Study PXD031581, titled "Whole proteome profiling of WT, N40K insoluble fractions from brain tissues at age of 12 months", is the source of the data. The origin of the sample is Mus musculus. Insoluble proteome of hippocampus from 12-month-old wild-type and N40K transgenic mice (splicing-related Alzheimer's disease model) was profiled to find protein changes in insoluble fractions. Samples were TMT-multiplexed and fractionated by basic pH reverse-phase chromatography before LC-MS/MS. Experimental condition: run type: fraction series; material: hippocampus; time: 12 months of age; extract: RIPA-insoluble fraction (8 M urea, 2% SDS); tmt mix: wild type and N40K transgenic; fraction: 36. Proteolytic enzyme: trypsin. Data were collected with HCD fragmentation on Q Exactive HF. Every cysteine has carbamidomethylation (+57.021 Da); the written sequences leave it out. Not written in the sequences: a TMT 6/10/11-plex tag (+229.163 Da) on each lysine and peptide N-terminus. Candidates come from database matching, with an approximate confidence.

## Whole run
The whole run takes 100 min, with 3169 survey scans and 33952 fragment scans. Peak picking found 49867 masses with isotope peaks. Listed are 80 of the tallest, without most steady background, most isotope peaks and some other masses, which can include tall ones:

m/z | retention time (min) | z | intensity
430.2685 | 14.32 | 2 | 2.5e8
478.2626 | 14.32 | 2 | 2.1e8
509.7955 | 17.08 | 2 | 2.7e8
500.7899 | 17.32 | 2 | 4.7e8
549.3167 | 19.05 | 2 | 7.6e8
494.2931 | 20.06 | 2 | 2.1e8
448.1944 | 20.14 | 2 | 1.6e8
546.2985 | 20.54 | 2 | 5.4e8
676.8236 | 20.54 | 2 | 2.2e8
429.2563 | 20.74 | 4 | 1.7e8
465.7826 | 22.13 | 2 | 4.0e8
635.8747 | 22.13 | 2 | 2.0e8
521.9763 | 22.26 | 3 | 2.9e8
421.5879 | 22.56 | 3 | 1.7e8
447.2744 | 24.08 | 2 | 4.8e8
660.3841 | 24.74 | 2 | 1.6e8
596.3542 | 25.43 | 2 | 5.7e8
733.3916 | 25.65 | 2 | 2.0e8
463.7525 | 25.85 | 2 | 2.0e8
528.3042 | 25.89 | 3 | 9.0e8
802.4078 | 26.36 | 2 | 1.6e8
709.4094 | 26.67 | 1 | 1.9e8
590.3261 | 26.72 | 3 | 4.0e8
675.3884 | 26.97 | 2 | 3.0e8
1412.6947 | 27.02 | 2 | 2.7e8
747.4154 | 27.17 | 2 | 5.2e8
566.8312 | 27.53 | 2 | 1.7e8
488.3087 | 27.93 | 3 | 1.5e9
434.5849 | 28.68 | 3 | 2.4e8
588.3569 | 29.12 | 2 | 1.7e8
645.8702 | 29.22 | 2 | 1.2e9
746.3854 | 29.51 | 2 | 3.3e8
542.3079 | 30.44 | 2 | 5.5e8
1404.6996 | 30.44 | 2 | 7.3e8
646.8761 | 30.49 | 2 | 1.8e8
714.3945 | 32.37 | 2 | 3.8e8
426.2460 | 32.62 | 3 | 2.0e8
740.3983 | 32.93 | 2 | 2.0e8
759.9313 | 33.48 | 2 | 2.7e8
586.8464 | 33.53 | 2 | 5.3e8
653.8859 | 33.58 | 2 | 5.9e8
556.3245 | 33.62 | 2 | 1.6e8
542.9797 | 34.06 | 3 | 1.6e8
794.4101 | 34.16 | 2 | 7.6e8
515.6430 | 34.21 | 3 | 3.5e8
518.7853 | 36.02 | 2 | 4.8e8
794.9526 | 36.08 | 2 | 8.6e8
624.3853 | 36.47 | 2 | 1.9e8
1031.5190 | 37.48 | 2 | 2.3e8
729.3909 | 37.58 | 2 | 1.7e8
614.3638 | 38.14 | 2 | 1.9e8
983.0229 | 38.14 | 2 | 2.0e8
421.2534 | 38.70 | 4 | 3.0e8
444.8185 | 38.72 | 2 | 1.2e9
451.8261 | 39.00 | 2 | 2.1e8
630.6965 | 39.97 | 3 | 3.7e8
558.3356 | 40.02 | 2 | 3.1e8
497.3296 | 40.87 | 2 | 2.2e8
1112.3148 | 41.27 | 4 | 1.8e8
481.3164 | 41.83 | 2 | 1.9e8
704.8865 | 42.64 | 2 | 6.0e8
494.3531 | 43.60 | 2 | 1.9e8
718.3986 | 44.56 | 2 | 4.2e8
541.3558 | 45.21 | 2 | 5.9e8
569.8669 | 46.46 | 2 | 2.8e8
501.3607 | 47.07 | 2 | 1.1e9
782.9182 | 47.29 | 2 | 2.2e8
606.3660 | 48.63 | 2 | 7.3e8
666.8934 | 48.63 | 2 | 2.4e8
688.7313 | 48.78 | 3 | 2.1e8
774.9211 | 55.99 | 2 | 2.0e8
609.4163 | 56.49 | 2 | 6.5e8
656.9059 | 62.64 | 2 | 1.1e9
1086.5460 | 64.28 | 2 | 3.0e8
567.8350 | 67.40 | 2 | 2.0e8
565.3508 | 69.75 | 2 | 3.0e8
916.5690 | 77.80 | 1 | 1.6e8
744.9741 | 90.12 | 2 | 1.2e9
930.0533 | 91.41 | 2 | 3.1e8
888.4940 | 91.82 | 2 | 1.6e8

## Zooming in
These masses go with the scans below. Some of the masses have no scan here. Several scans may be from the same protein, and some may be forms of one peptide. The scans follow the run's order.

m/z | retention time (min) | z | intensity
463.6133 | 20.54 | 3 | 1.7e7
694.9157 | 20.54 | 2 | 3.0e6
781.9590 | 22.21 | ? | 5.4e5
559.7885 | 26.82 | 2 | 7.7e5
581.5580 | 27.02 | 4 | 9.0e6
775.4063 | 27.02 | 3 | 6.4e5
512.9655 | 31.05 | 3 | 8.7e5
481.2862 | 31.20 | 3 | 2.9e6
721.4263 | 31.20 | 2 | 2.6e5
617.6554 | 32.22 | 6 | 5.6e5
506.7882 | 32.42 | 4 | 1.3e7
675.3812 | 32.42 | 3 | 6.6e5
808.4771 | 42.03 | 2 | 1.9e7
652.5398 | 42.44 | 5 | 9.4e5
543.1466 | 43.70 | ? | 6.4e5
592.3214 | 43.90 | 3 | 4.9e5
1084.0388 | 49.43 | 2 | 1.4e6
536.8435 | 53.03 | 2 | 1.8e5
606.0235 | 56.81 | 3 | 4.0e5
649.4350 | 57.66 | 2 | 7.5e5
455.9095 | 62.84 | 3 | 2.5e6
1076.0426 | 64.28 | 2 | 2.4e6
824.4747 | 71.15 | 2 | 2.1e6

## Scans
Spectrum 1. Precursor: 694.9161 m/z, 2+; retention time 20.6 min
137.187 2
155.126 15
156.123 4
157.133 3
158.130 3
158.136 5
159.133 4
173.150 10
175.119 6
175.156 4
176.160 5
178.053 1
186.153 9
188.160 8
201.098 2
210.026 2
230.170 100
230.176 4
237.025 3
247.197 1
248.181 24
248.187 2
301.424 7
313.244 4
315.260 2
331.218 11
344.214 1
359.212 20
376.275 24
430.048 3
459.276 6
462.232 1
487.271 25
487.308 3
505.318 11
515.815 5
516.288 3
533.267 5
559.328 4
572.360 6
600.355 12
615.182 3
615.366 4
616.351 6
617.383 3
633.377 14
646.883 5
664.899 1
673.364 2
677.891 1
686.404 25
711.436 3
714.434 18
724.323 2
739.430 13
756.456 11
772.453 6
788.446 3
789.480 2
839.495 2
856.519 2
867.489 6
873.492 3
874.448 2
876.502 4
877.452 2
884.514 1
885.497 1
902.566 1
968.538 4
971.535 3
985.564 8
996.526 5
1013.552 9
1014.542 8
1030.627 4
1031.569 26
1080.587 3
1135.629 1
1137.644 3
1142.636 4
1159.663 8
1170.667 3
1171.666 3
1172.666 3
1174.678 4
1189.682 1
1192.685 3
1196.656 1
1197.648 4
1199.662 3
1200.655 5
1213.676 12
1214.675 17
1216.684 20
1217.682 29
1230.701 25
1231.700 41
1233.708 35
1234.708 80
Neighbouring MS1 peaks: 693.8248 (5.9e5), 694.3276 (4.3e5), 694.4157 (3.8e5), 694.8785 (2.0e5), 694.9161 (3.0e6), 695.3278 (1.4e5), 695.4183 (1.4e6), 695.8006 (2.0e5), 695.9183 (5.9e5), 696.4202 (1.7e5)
Candidates, best first: {"EQLRQEK": 0.99}
Fragment matches: y1 = 376.275, y2 = 505.318, y3 = 633.377, y4 = 789.480, y5 = 902.566, y6 = 1030.627, y6²⁺ = 515.815, b1 = 359.212, b2 = 487.271, b3 = 600.355, b4 = 756.456, b5 = 884.514, b6 = 1013.552, y2-H2O = 487.308, y3-H2O = 615.366, y3-NH3 = 616.351, y4-NH3 = 772.453, b4-NH3 = 739.430, b5-NH3 = 867.489, b6-NH3 = 996.526, a1 = 331.218, a2 = 459.276, a3 = 572.360, a5 = 856.519, a6 = 985.564, prec-NH3²⁺ = 686.404, intact tag = 230.170

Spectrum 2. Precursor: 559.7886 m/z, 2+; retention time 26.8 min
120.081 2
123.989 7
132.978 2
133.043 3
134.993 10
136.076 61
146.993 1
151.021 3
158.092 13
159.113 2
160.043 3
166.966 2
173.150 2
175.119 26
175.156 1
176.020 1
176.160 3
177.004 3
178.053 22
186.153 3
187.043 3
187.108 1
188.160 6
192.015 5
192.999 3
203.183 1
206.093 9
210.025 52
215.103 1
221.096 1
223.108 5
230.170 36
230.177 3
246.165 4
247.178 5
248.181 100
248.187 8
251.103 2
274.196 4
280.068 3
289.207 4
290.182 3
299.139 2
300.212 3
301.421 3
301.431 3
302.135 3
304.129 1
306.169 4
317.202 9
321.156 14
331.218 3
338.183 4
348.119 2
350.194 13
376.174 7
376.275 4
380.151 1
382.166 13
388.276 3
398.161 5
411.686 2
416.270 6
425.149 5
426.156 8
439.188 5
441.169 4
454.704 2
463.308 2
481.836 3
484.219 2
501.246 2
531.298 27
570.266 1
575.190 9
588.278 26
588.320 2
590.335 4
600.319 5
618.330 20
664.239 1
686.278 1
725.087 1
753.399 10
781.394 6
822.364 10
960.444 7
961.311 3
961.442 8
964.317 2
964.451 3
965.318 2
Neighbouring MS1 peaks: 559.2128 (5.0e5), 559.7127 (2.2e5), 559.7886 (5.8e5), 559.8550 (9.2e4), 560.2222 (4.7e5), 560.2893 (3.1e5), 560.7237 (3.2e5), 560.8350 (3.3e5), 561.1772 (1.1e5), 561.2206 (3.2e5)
Candidates, best first: {"SVDSYYR": 0.99}
Fragment matches: y1 = 175.119, y2 = 338.183, y3 = 501.246, y4 = 588.278, b1 = 317.202, b2 = 416.270, b3 = 531.298, b4 = 618.330, b5 = 781.394, y1-NH3 = 158.092, y2-NH3 = 321.156, y3-NH3 = 484.219, y4-H2O = 570.266, y5-NH3 = 686.278, b4-H2O = 600.319, a1 = 289.207, a2 = 388.276, a4 = 590.335, a5 = 753.399, internal-VDS = 302.135, immonium Y = 136.076, intact tag = 230.170

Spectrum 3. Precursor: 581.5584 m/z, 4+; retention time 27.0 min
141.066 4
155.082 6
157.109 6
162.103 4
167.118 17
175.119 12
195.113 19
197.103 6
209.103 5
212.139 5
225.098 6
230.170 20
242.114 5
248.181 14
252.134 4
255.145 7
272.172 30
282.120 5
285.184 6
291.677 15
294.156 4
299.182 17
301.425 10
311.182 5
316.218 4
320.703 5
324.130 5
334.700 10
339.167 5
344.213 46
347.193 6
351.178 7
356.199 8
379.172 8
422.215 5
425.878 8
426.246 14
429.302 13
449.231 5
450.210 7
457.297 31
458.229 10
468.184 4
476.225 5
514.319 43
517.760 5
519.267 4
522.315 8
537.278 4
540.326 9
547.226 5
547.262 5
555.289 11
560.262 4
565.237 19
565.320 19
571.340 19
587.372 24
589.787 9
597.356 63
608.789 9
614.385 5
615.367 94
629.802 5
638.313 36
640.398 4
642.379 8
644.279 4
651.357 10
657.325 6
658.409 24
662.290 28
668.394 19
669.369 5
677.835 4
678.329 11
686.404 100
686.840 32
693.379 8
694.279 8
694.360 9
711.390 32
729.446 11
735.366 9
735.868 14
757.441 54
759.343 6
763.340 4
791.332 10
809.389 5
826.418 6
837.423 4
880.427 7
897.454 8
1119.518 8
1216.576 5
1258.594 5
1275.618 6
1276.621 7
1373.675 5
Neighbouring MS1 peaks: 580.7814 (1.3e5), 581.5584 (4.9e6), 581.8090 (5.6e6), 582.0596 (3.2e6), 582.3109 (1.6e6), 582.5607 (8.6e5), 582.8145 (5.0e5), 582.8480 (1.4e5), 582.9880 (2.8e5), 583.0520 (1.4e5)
Candidates, best first: {"NLGTAAPPPPGSHADEPGRPR": 0.99}
Fragment matches: y1 = 175.119, y2 = 272.172, y5²⁺ = 291.677, y6 = 711.390, y6²⁺ = 356.199, y7 = 826.418, y8 = 897.454, y8²⁺ = 449.231, y9²⁺ = 517.760, y11²⁺ = 589.787, y12 = 1275.618, y12²⁺ = 638.313, y12³⁺ = 425.878, y13²⁺ = 686.840, y13³⁺ = 458.229, y14²⁺ = 735.366, b1 = 344.213, b2 = 457.297, b3 = 514.319, b4 = 615.367, b5 = 686.404, b6 = 757.441, y1-H2O = 157.109, y2-NH3 = 255.145, y5-NH3 = 565.320, y6-H2O = 693.379, y6-NH3 = 694.360, y6-H2O²⁺ = 347.193, y7-NH3 = 809.389, y8-NH3 = 880.427, y12-NH3 = 1258.594, y12-NH3²⁺ = 629.802, y13-H2O²⁺ = 677.835, y13-NH3²⁺ = 678.329, b4-H2O = 597.356, b5-H2O = 668.394, a1 = 316.218, a2 = 429.302, a4 = 587.372, a5 = 658.409, a6 = 729.446, internal-PG = 155.082, internal-PP-CO = 167.118, internal-PP = 195.113, internal-SH-CO = 197.103, internal-HA = 209.103, internal-SH = 225.098, internal-PGS = 242.114, internal-PPG = 252.134, internal-GSH = 282.120, internal-PGR = 311.182, internal-HAD = 324.130, internal-PPGS = 339.167, internal-PGSH = 379.172, internal-PGSHA = 450.210, internal-PPGSH = 476.225, internal-PPGSHA = 547.262, internal-PGSHAD = 565.237, intact tag = 230.170, y14²⁺ 13C = 735.868, y12 13C = 1276.621

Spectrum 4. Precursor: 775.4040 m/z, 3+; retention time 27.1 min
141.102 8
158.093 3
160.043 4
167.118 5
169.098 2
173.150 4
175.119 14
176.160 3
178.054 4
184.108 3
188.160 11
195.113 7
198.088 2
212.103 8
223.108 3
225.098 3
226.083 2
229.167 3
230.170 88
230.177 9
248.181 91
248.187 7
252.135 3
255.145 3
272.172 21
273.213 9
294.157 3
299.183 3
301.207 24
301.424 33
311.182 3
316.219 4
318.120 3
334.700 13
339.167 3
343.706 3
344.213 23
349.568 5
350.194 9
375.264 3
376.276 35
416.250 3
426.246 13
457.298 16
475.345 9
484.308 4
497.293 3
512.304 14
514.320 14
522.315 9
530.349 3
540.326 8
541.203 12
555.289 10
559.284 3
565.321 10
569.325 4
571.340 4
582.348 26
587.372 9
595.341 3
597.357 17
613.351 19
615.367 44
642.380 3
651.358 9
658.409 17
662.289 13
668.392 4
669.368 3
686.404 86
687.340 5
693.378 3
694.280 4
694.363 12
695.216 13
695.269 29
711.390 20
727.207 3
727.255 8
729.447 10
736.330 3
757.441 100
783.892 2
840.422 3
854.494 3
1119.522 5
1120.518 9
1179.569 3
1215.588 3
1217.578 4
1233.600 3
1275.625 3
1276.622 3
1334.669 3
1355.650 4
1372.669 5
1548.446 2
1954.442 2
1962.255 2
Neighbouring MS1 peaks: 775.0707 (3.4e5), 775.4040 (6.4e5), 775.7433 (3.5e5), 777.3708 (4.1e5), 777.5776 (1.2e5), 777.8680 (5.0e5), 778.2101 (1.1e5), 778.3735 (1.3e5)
Candidates, best first: {"NLGTAAPPPPGSHADEPGRPR picked at isotope +1": 0.85}
Fragment matches: y1 = 175.119, y2 = 272.172, y5 = 582.348, y6 = 711.390, y12 = 1275.625, y13 = 1372.669, y15²⁺ = 783.892, b1 = 344.213, b2 = 457.298, b3 = 514.320, b4 = 615.367, b5 = 686.404, b6 = 757.441, b7 = 854.494, y1-NH3 = 158.093, y2-NH3 = 255.145, y5-NH3 = 565.321, y6-H2O = 693.378, y6-NH3 = 694.363, y13-NH3 = 1355.650, b3-NH3 = 497.293, b4-H2O = 597.357, b5-H2O = 668.392, a1 = 316.219, a4 = 587.372, a5 = 658.409, a6 = 729.447, internal-PPG = 252.135, internal-PGR = 311.182, internal-PPGS = 339.167, intact tag = 230.170, y12 13C = 1276.622

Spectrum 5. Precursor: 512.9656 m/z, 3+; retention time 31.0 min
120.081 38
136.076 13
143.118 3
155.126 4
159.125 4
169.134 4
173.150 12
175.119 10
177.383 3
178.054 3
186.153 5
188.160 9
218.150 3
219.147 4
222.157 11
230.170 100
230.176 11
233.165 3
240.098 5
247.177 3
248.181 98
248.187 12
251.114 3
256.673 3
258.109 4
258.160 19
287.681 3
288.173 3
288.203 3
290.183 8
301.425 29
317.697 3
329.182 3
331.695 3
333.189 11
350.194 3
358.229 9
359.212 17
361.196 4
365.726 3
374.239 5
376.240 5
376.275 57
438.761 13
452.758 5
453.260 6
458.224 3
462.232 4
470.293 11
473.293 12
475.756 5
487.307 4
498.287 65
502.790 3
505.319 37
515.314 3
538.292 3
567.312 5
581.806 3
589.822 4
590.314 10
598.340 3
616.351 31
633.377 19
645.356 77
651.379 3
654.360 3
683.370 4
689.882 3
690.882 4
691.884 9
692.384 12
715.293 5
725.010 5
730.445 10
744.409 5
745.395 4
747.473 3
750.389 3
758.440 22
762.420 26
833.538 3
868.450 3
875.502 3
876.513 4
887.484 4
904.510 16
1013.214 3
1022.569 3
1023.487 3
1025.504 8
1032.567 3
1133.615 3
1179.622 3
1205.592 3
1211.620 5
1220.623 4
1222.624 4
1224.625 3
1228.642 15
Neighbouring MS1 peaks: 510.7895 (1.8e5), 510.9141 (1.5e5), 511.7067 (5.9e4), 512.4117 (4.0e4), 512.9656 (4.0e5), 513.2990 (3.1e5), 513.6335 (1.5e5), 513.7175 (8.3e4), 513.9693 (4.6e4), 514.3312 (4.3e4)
Candidates, best first: {"ERFIEQEK": 0.99}
Fragment matches: y1 = 376.275, y2 = 505.319, y3 = 633.377, y4 = 762.420, y5 = 875.502, y6 = 1022.569, b1 = 359.212, b2 = 515.314, b2²⁺ = 258.160, b3²⁺ = 331.695, b5 = 904.510, b5²⁺ = 452.758, b6 = 1032.567, y2-H2O = 487.307, y3-NH3 = 616.351, y4-H2O = 744.409, y4-NH3 = 745.395, y6-H2O²⁺ = 502.790, b2-NH3 = 498.287, b3-NH3 = 645.356, b4-NH3 = 758.440, b5-NH3 = 887.484, a5 = 876.513, internal-EQ-H2O = 240.098, internal-EQ = 258.109, immonium F = 120.081, intact tag = 230.170, b5²⁺ 13C = 453.260

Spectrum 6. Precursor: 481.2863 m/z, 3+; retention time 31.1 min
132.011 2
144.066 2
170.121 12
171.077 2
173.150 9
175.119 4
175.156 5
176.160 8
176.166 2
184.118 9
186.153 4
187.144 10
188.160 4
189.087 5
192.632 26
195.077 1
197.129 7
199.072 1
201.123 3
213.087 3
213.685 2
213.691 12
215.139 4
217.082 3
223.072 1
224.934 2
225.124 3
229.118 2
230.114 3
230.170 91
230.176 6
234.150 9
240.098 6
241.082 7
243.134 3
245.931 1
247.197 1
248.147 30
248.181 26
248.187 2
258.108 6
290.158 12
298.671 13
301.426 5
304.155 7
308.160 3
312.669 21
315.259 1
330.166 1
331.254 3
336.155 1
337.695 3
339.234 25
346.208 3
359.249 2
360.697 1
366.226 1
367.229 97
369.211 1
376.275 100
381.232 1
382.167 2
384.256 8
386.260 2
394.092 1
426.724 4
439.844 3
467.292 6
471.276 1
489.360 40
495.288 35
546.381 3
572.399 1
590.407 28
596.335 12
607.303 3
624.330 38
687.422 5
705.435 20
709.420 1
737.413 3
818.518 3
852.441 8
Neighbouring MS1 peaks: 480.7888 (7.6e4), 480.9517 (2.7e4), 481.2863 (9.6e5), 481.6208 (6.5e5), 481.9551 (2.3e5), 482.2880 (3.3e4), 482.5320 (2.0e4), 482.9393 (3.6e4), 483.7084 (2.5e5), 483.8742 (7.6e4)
Candidates, best first: {"HQELDTLK": 0.99}
Fragment matches: y1 = 376.275, y2 = 489.360, y3 = 590.407, y4 = 705.435, y5 = 818.518, b1 = 367.229, b1²⁺ = 184.118, b2 = 495.288, b2²⁺ = 248.147, b3 = 624.330, b3²⁺ = 312.669, b4 = 737.413, b4²⁺ = 369.211, b5 = 852.441, b5²⁺ = 426.724, y1-NH3 = 359.249, y3-H2O = 572.399, y4-H2O = 687.422, b3-NH3 = 607.303, b3-NH3²⁺ = 304.155, b4-NH3²⁺ = 360.697, a1 = 339.234, a2 = 467.292, a3 = 596.335, a4 = 709.420, internal-TL-CO = 187.144, internal-DT-CO = 189.087, internal-TL-H2O = 197.129, internal-DT-H2O = 199.072, internal-LD-CO = 201.123, internal-TL = 215.139, internal-DT = 217.082, internal-EL-H2O = 225.124, internal-LD = 229.118, internal-QE-CO = 230.114, internal-QE-H2O = 240.098, internal-EL = 243.134, internal-QE = 258.108, internal-LDT = 330.166, intact tag = 230.170

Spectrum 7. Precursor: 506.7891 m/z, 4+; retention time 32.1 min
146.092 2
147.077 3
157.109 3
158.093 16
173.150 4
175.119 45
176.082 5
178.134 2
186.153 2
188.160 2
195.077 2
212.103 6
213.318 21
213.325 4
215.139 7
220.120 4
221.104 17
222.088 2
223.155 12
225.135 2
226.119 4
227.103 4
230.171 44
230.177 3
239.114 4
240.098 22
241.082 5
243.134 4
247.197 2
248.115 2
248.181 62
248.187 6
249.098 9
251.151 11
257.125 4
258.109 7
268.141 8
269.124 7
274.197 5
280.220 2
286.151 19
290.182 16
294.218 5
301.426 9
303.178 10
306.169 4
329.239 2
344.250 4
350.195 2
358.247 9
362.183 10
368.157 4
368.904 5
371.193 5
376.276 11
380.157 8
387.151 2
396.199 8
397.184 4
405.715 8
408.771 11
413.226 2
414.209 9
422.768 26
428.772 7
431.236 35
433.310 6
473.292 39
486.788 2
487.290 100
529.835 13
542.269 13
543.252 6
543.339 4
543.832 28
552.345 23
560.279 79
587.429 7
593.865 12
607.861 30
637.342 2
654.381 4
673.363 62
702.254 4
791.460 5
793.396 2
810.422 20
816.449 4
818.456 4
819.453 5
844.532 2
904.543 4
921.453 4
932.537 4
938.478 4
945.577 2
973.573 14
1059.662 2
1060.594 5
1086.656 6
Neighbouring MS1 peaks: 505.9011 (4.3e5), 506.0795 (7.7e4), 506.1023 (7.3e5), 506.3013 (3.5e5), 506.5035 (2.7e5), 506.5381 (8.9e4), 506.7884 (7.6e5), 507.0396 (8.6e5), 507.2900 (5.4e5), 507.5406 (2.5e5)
Candidates, best first: {"KQEELQHLEQQR": 0.99}
Fragment matches: y1 = 175.119, y2 = 303.178, y3 = 431.236, y4 = 560.279, y5 = 673.363, y6 = 810.422, y6²⁺ = 405.715, y7 = 938.478, b1 = 587.429, b1²⁺ = 294.218, b2²⁺ = 358.247, b3 = 844.532, b3²⁺ = 422.768, b4 = 973.573, b4²⁺ = 487.290, b5 = 1086.656, b5²⁺ = 543.832, b6²⁺ = 607.861, y1-H2O = 157.109, y1-NH3 = 158.093, y2-NH3 = 286.151, y3-H2O = 413.226, y3-NH3 = 414.209, y4-H2O = 542.269, y4-NH3 = 543.252, y6-NH3 = 793.396, y7-NH3 = 921.453, a4 = 945.577, internal-EL-CO = 215.139, internal-HL-CO = 223.155, internal-QE-H2O = 240.098, internal-EL = 243.134, internal-HL = 251.151, internal-QQ = 257.125, internal-QE = 258.109, internal-ELQ = 371.193, internal-QEE = 387.151, intact tag = 230.171

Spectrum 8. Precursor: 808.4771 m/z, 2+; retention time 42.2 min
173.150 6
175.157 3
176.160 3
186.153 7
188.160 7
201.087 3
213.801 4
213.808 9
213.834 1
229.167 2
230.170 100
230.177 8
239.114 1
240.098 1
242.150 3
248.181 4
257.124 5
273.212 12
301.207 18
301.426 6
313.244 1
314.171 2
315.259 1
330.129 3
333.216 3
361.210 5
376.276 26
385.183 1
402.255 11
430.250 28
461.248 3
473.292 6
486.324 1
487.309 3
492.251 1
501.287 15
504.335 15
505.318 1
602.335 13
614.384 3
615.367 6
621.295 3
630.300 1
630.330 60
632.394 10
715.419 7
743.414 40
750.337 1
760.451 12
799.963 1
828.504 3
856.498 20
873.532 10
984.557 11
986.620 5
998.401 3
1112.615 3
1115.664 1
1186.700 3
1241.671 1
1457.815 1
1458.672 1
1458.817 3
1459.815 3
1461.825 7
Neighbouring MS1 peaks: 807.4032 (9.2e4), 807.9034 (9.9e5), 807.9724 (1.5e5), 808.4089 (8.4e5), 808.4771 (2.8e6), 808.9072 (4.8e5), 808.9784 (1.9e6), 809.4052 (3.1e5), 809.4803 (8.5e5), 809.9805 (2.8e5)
Candidates, best first: {"AEAELLQQQK": 0.99}
Fragment matches: y1 = 376.276, y2 = 504.335, y3 = 632.394, y4 = 760.451, y5 = 873.532, y6 = 986.620, y7 = 1115.664, y8 = 1186.700, b1 = 301.207, b2 = 430.250, b3 = 501.287, b4 = 630.330, b5 = 743.414, b6 = 856.498, b7 = 984.557, b8 = 1112.615, y2-H2O = 486.324, y2-NH3 = 487.309, y3-H2O = 614.384, y3-NH3 = 615.367, a1 = 273.212, a2 = 402.255, a3 = 473.292, a4 = 602.335, a5 = 715.419, a6 = 828.504, prec-NH3²⁺ = 799.963, internal-EA = 201.087, internal-LQ = 242.150, internal-QQ = 257.124, internal-AEL = 314.171, internal-EAE = 330.129, internal-QQQ = 385.183, intact tag = 230.170

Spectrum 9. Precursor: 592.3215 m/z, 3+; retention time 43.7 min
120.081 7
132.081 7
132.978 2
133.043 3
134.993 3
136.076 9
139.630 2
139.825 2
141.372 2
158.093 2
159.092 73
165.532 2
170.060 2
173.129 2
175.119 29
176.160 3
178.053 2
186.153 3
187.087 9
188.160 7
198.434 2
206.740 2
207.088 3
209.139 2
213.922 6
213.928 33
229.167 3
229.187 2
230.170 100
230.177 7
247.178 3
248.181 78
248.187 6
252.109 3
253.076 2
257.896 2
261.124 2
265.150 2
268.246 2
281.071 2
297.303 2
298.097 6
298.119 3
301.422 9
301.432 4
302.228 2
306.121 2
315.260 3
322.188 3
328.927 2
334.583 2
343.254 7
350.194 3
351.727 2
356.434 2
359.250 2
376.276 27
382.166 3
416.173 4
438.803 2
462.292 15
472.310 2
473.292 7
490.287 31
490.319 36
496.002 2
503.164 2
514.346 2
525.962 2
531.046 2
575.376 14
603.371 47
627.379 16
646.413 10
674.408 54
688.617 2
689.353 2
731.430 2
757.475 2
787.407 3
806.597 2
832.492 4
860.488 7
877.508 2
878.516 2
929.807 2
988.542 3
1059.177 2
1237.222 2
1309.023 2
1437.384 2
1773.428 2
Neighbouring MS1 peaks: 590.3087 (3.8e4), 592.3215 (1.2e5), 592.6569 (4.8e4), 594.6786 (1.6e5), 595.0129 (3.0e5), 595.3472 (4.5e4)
Candidates, best first: {"PYLAWQCHNK": 0.99}
Fragment matches: y1 = 376.276, y2 = 490.319, y3 = 627.379, y4 = 787.407, b2 = 490.287, b3 = 603.371, b4 = 674.408, b5 = 860.488, b6 = 988.542, y1-NH3 = 359.250, y2-H2O = 472.310, y2-NH3 = 473.292, a2 = 462.292, a3 = 575.376, a4 = 646.413, a5 = 832.492, internal-HN = 252.109, internal-CH = 298.097, immonium C(cam) = 133.043, immonium Y = 136.076, immonium W = 159.092, intact tag = 230.170

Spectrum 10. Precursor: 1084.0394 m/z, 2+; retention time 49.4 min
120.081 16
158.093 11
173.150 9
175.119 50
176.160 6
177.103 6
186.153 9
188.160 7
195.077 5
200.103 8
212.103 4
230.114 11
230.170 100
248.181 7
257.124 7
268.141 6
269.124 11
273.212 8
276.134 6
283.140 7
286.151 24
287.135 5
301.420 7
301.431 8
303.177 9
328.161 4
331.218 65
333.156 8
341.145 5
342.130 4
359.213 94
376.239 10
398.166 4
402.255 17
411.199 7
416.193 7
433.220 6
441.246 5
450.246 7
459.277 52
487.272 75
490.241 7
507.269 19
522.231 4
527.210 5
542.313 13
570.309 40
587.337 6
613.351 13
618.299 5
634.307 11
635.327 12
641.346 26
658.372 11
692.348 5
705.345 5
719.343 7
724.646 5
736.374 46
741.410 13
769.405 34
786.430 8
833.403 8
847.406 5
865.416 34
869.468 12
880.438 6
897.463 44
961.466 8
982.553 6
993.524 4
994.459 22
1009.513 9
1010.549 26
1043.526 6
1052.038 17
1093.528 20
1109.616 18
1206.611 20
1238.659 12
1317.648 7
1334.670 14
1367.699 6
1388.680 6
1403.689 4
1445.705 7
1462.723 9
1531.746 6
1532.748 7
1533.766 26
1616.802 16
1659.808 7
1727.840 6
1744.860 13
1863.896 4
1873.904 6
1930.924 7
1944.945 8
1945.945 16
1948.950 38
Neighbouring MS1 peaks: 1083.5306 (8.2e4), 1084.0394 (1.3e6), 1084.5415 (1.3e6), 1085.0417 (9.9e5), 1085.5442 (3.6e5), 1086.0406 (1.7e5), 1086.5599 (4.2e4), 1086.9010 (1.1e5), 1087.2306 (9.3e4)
Candidates, best first: {"EQM[Oxidation]AQQLVEETQGFQR": 0.99}
Fragment matches: y1 = 175.119, y2 = 303.177, y3 = 450.246, y4 = 507.269, y5 = 635.327, y6 = 736.374, y7 = 865.416, y8 = 994.459, y9 = 1093.528, y10 = 1206.611, y11 = 1334.670, y12 = 1462.723, y13 = 1533.766, b1 = 359.213, b2 = 487.272, b3 = 634.307, b4 = 705.345, b5 = 833.403, b6 = 961.466, b11 = 1532.748, y1-NH3 = 158.093, y2-NH3 = 286.151, y3-NH3 = 433.220, y4-NH3 = 490.241, y5-NH3 = 618.299, y6-NH3 = 719.343, y7-H2O = 847.406, y11-NH3 = 1317.648, y12-NH3 = 1445.705, y14-CH4SO = 1616.802, y15-CH4SO = 1744.860, b3-CH4SO = 570.309, b4-CH4SO = 641.346, b5-CH4SO = 769.405, b6-CH4SO = 897.463, b7-CH4SO = 1010.549, b8-CH4SO = 1109.616, b9-CH4SO = 1238.659, b10-CH4SO = 1367.699, a1 = 331.218, a2 = 459.277, prec-CH4SO²⁺ = 1052.038, internal-AQ = 200.103, internal-TQ-H2O = 212.103, internal-TQ = 230.114, internal-QQ = 257.124, internal-TQG-H2O = 269.124, internal-FQ = 276.134, internal-TQG = 287.135, internal-AQQ = 328.161, internal-QGF = 333.156, internal-AQQL = 441.246, immonium F = 120.081, intact tag = 230.170

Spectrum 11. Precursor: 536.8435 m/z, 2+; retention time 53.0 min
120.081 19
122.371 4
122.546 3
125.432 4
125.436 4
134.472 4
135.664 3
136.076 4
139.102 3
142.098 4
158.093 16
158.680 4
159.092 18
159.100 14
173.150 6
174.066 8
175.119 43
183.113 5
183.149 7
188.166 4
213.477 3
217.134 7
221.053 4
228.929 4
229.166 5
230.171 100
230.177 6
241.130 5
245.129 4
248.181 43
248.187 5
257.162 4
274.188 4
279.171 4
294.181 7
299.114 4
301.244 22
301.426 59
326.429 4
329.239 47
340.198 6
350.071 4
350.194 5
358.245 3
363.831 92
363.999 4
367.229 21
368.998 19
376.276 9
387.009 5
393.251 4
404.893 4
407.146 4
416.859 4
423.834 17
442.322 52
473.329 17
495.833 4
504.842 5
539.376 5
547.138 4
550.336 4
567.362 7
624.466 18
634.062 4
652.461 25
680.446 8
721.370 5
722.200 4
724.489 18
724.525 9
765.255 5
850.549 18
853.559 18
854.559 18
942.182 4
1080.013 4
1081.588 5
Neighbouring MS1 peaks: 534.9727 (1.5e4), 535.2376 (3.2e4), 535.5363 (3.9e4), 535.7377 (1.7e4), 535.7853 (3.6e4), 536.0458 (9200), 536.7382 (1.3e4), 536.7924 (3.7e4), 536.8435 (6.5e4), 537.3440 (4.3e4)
Candidates, best first: {"VLPIM[Oxidation]VR": 0.99}
Fragment matches: y1 = 175.119, y2 = 274.188, b1 = 329.239, b2 = 442.322, b3 = 539.376, b4 = 652.461, y1-NH3 = 158.093, y2-NH3 = 257.162, y5-CH4SO = 567.362, y6-CH4SO = 680.446, a1 = 301.244, a4 = 624.466, prec-CH4SO²⁺ = 504.842, intact tag = 230.171

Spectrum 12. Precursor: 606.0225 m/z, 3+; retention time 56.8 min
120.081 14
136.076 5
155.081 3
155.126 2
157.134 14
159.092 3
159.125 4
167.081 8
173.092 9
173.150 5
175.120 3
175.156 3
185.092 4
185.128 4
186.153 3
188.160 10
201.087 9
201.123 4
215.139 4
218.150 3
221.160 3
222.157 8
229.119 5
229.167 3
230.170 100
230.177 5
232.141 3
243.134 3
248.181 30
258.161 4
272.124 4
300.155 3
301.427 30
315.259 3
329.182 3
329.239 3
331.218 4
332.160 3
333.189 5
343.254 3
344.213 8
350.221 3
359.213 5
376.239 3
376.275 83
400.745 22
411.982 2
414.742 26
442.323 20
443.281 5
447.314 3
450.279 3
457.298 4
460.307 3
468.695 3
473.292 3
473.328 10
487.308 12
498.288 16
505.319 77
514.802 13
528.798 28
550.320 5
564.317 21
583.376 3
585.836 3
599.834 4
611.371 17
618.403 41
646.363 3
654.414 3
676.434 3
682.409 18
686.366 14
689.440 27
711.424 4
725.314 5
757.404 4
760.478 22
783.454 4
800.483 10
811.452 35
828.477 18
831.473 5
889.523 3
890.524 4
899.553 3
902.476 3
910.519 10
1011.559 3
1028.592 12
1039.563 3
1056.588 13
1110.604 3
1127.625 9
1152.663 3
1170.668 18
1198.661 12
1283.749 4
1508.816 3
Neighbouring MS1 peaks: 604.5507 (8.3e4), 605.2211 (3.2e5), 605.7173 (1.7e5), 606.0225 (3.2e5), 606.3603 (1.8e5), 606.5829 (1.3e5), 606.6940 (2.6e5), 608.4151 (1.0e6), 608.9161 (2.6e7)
Candidates, best first: {"ERLAEVEAALEK": 0.99}
Fragment matches: y1 = 376.275, y2 = 505.319, y3 = 618.403, y4 = 689.440, y5 = 760.478, y6 = 889.523, b1 = 359.213, b2²⁺ = 258.161, b4²⁺ = 350.221, b5 = 828.477, b5²⁺ = 414.742, b7 = 1056.588, b7²⁺ = 528.798, b8 = 1127.625, b8²⁺ = 564.317, b9 = 1198.661, b9²⁺ = 599.834, y2-H2O = 487.308, y9-H2O²⁺ = 585.836, y10-H2O = 1283.749, b2-NH3 = 498.288, b3-NH3 = 611.371, b4-NH3 = 682.409, b5-NH3 = 811.452, b6-NH3 = 910.519, b7-NH3 = 1039.563, b8-NH3 = 1110.604, a1 = 331.218, a5 = 800.483, a7 = 1028.592, a9 = 1170.668, internal-LA-CO = 157.134, internal-AE-CO = 173.092, internal-LA = 185.128, internal-AE = 201.087, internal-EV-CO = 201.123, internal-LE-CO = 215.139, internal-EV = 229.119, internal-LE = 243.134, internal-EAA = 272.124, internal-AEV = 300.155, intact tag = 230.170

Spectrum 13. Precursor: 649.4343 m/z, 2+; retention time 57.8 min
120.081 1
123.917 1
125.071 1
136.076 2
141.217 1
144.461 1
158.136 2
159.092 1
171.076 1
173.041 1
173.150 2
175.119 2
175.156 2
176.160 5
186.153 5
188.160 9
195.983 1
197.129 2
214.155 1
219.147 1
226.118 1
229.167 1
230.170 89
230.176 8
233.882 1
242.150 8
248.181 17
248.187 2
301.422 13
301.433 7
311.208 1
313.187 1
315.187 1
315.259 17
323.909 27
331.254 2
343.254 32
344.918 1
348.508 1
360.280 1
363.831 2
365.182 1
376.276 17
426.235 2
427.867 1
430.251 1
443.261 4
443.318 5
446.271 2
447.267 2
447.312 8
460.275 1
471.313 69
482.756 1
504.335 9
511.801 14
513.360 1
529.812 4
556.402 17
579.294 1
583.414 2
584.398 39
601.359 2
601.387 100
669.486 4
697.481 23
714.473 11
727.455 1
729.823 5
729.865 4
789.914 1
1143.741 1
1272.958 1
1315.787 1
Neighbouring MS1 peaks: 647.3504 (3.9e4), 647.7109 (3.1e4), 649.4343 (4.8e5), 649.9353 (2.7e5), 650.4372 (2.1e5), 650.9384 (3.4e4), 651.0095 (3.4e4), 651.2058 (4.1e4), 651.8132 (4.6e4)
Candidates, best first: {"LQIIPGAK": 0.99}
Fragment matches: y1 = 376.276, y2 = 447.312, y3 = 504.335, y4 = 601.387, y5 = 714.473, b1 = 343.254, b2 = 471.313, b3 = 584.398, b4 = 697.481, a1 = 315.259, a2 = 443.318, a3 = 556.402, a4 = 669.486, internal-QI-CO = 214.155, internal-PGA = 226.118, internal-QI = 242.150, intact tag = 230.170

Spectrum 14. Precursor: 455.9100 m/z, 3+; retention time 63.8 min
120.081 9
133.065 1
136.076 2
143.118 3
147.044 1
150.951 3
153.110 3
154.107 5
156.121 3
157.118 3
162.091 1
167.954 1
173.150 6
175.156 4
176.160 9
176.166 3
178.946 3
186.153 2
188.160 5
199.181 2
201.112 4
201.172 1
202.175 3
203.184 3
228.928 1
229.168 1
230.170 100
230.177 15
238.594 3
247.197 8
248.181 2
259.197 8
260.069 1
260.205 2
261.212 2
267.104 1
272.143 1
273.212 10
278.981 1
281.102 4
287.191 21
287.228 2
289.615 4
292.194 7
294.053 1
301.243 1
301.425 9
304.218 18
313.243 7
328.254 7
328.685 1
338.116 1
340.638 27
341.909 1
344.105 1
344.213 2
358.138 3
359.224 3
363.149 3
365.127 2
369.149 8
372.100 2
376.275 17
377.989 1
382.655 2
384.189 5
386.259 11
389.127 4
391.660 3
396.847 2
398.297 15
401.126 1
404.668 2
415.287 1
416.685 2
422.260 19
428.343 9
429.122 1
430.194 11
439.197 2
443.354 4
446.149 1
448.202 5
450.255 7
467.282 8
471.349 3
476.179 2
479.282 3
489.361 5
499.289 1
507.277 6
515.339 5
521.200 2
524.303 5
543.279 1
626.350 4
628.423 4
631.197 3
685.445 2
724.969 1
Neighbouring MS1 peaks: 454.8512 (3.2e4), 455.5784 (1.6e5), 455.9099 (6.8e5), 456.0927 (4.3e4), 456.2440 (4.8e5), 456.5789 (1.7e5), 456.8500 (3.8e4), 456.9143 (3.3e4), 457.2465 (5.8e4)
Candidates, best first: unknown

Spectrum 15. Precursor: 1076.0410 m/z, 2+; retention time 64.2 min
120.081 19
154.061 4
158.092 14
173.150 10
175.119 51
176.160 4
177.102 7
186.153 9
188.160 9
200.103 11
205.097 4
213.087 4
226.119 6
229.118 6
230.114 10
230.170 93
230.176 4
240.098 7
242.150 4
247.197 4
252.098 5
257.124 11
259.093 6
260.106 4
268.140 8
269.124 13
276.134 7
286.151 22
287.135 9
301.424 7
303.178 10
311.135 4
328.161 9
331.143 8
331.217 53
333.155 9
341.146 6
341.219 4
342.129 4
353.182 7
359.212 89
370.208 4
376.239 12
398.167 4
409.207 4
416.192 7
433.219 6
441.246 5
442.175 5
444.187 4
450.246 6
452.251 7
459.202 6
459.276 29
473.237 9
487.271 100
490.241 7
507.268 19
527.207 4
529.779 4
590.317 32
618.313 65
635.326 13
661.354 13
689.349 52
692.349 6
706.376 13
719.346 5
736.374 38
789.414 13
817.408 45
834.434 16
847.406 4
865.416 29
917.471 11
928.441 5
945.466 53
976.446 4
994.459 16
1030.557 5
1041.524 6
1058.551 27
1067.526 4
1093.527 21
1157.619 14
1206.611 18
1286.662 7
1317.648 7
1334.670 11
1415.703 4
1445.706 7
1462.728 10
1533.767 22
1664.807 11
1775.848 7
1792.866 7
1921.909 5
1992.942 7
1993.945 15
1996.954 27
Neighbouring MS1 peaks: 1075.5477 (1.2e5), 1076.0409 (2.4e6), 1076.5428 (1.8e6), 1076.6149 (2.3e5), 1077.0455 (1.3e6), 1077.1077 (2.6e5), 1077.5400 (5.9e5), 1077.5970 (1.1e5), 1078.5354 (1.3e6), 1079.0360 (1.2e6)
Compared with scan 10, this peptide measures about 16.00 Da lighter. Recurring here: that scan's y6, y7, y8, y9, y10, y11, y12 and y13. Moved by the same mass: that scan's b3 to 618.313, b4 to 689.349, b5 to 817.408, b6 to 945.466.
Candidates, best first: {"EQMAQQLVEETQGFQR": 0.99}
Fragment matches: y1 = 175.119, y2 = 303.178, y3 = 450.246, y4 = 507.268, y5 = 635.326, y6 = 736.374, y7 = 865.416, y8 = 994.459, y9 = 1093.527, y10 = 1206.611, y11 = 1334.670, y12 = 1462.728, y13 = 1533.767, y14 = 1664.807, y15 = 1792.866, b1 = 359.212, b2 = 487.271, b3 = 618.313, b4 = 689.349, b5 = 817.408, b6 = 945.466, b7 = 1058.551, b8 = 1157.619, b9 = 1286.662, b10 = 1415.703, y1-NH3 = 158.092, y2-NH3 = 286.151, y3-NH3 = 433.219, y4-NH3 = 490.241, y6-NH3 = 719.346, y7-H2O = 847.406, y8-H2O = 976.446, y11-NH3 = 1317.648, y12-NH3 = 1445.706, y15-NH3 = 1775.848, b6-NH3 = 928.441, b7-NH3 = 1041.524, a1 = 331.217, a2 = 459.276, a3 = 590.317, a4 = 661.354, a5 = 789.414, a6 = 917.471, a7 = 1030.557, prec-NH3²⁺ = 1067.526, internal-GF-CO = 177.102, internal-AQ = 200.103, internal-GF = 205.097, internal-VE = 229.118, internal-TQ = 230.114, internal-QL = 242.150, internal-QQ = 257.124, internal-EE = 259.093, internal-QM = 260.106, internal-TQG-H2O = 269.124, internal-FQ = 276.134, internal-TQG = 287.135, internal-AQQ = 328.161, internal-QMA = 331.143, internal-QGF = 333.155, internal-QLV = 341.219, internal-QQL = 370.208, internal-AQQL = 441.246, internal-QMAQ = 459.202, immonium F = 120.081, intact tag = 230.170

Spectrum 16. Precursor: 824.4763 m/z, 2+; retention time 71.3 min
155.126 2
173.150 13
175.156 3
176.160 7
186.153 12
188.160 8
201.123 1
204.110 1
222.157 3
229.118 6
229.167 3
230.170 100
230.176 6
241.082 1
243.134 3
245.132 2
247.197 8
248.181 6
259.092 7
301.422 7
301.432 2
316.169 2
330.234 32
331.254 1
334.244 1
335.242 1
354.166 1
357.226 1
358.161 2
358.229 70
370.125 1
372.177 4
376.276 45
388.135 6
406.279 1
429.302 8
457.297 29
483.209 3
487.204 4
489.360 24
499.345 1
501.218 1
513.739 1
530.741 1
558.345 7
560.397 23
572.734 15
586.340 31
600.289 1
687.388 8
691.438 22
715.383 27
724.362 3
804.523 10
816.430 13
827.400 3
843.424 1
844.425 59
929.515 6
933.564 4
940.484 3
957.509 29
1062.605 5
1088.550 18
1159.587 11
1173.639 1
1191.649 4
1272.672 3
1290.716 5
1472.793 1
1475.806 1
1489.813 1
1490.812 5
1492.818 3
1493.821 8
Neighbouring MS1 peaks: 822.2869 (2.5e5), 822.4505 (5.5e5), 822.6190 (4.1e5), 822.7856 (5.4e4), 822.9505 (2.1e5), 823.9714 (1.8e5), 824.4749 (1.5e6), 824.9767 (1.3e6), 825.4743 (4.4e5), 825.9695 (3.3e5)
Candidates, best first: {"QVEEEIMALK": 0.99}
Fragment matches: y1 = 376.276, y2 = 489.360, y3 = 560.397, y4 = 691.438, y5 = 804.523, y6 = 933.564, y7 = 1062.605, y8 = 1191.649, y9 = 1290.716, b1 = 358.229, b2 = 457.297, b3 = 586.340, b4 = 715.383, b5 = 844.425, b6 = 957.509, b7 = 1088.550, b8 = 1159.587, b9 = 1272.672, y8-H2O = 1173.639, b5-NH3 = 827.400, b6-NH3 = 940.484, a1 = 330.234, a2 = 429.302, a3 = 558.345, a4 = 687.388, a5 = 816.430, a6 = 929.515, internal-VE-CO = 201.123, internal-VE = 229.118, internal-EE-H2O = 241.082, internal-EI = 243.134, internal-IM = 245.132, internal-EE = 259.092, internal-IMA = 316.169, internal-EEI-H2O = 354.166, internal-VEE = 358.161, internal-EEE-H2O = 370.125, internal-EEI = 372.177, internal-EEE = 388.135, internal-VEEE = 487.204, internal-EEEI = 501.218, intact tag = 230.170

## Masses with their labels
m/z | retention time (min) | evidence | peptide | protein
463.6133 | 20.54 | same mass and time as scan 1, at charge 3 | EQLRQEK | Plec
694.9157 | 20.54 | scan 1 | EQLRQEK | Plec
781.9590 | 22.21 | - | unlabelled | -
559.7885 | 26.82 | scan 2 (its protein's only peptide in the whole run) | SVDSYYR | Pcdhga2 (rests on one peptide)
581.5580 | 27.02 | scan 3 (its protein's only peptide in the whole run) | NLGTAAPPPPGSHADEPGRPR | Riox1 (rests on one peptide)
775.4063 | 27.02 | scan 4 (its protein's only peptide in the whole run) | NLGTAAPPPPGSHADEPGRPR picked at isotope +1 | Riox1 (rests on one peptide)
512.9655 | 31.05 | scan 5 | ERFIEQEK | Plec
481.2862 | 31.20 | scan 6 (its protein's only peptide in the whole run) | HQELDTLK | Vps16 (rests on one peptide)
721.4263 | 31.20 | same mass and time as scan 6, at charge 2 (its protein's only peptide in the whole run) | HQELDTLK | Vps16 (rests on one peptide)
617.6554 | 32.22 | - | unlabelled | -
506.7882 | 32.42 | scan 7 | KQEELQHLEQQR | Plec
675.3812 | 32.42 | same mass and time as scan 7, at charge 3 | KQEELQHLEQQR | Plec
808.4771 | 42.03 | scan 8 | AEAELLQQQK | Plec
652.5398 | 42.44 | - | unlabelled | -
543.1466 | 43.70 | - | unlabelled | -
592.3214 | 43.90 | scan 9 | PYLAWQCHNK | Dmxl1
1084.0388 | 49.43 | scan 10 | EQM[Oxidation]AQQLVEETQGFQR | Plec
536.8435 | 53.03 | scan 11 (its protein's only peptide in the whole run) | VLPIM[Oxidation]VR | Ralgapa1 (rests on one peptide)
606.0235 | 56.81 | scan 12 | ERLAEVEAALEK | Plec
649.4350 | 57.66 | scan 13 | LQIIPGAK | Dmxl1
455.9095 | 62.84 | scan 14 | unlabelled | -
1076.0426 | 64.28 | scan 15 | EQMAQQLVEETQGFQR | Plec
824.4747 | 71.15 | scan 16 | QVEEEIMALK | Plec

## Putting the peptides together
- Scans 1, 5, 7, 8, 10, 12, 15 and 16: 7 peptides of Plectin (Plec, Q9QXS1). These scans cover residues 1391-1397, 1505-1516, 2067-2076, 2472-2481, 2496-2511, 2651-2658 and 2714-2725 of its 4691 residues.
- Scans 9 and 13: 2 peptides of DmX-like protein 1 (Dmxl1, Q6PNC0). These scans cover residues 47-54 and 2816-2825 of its 3013 residues.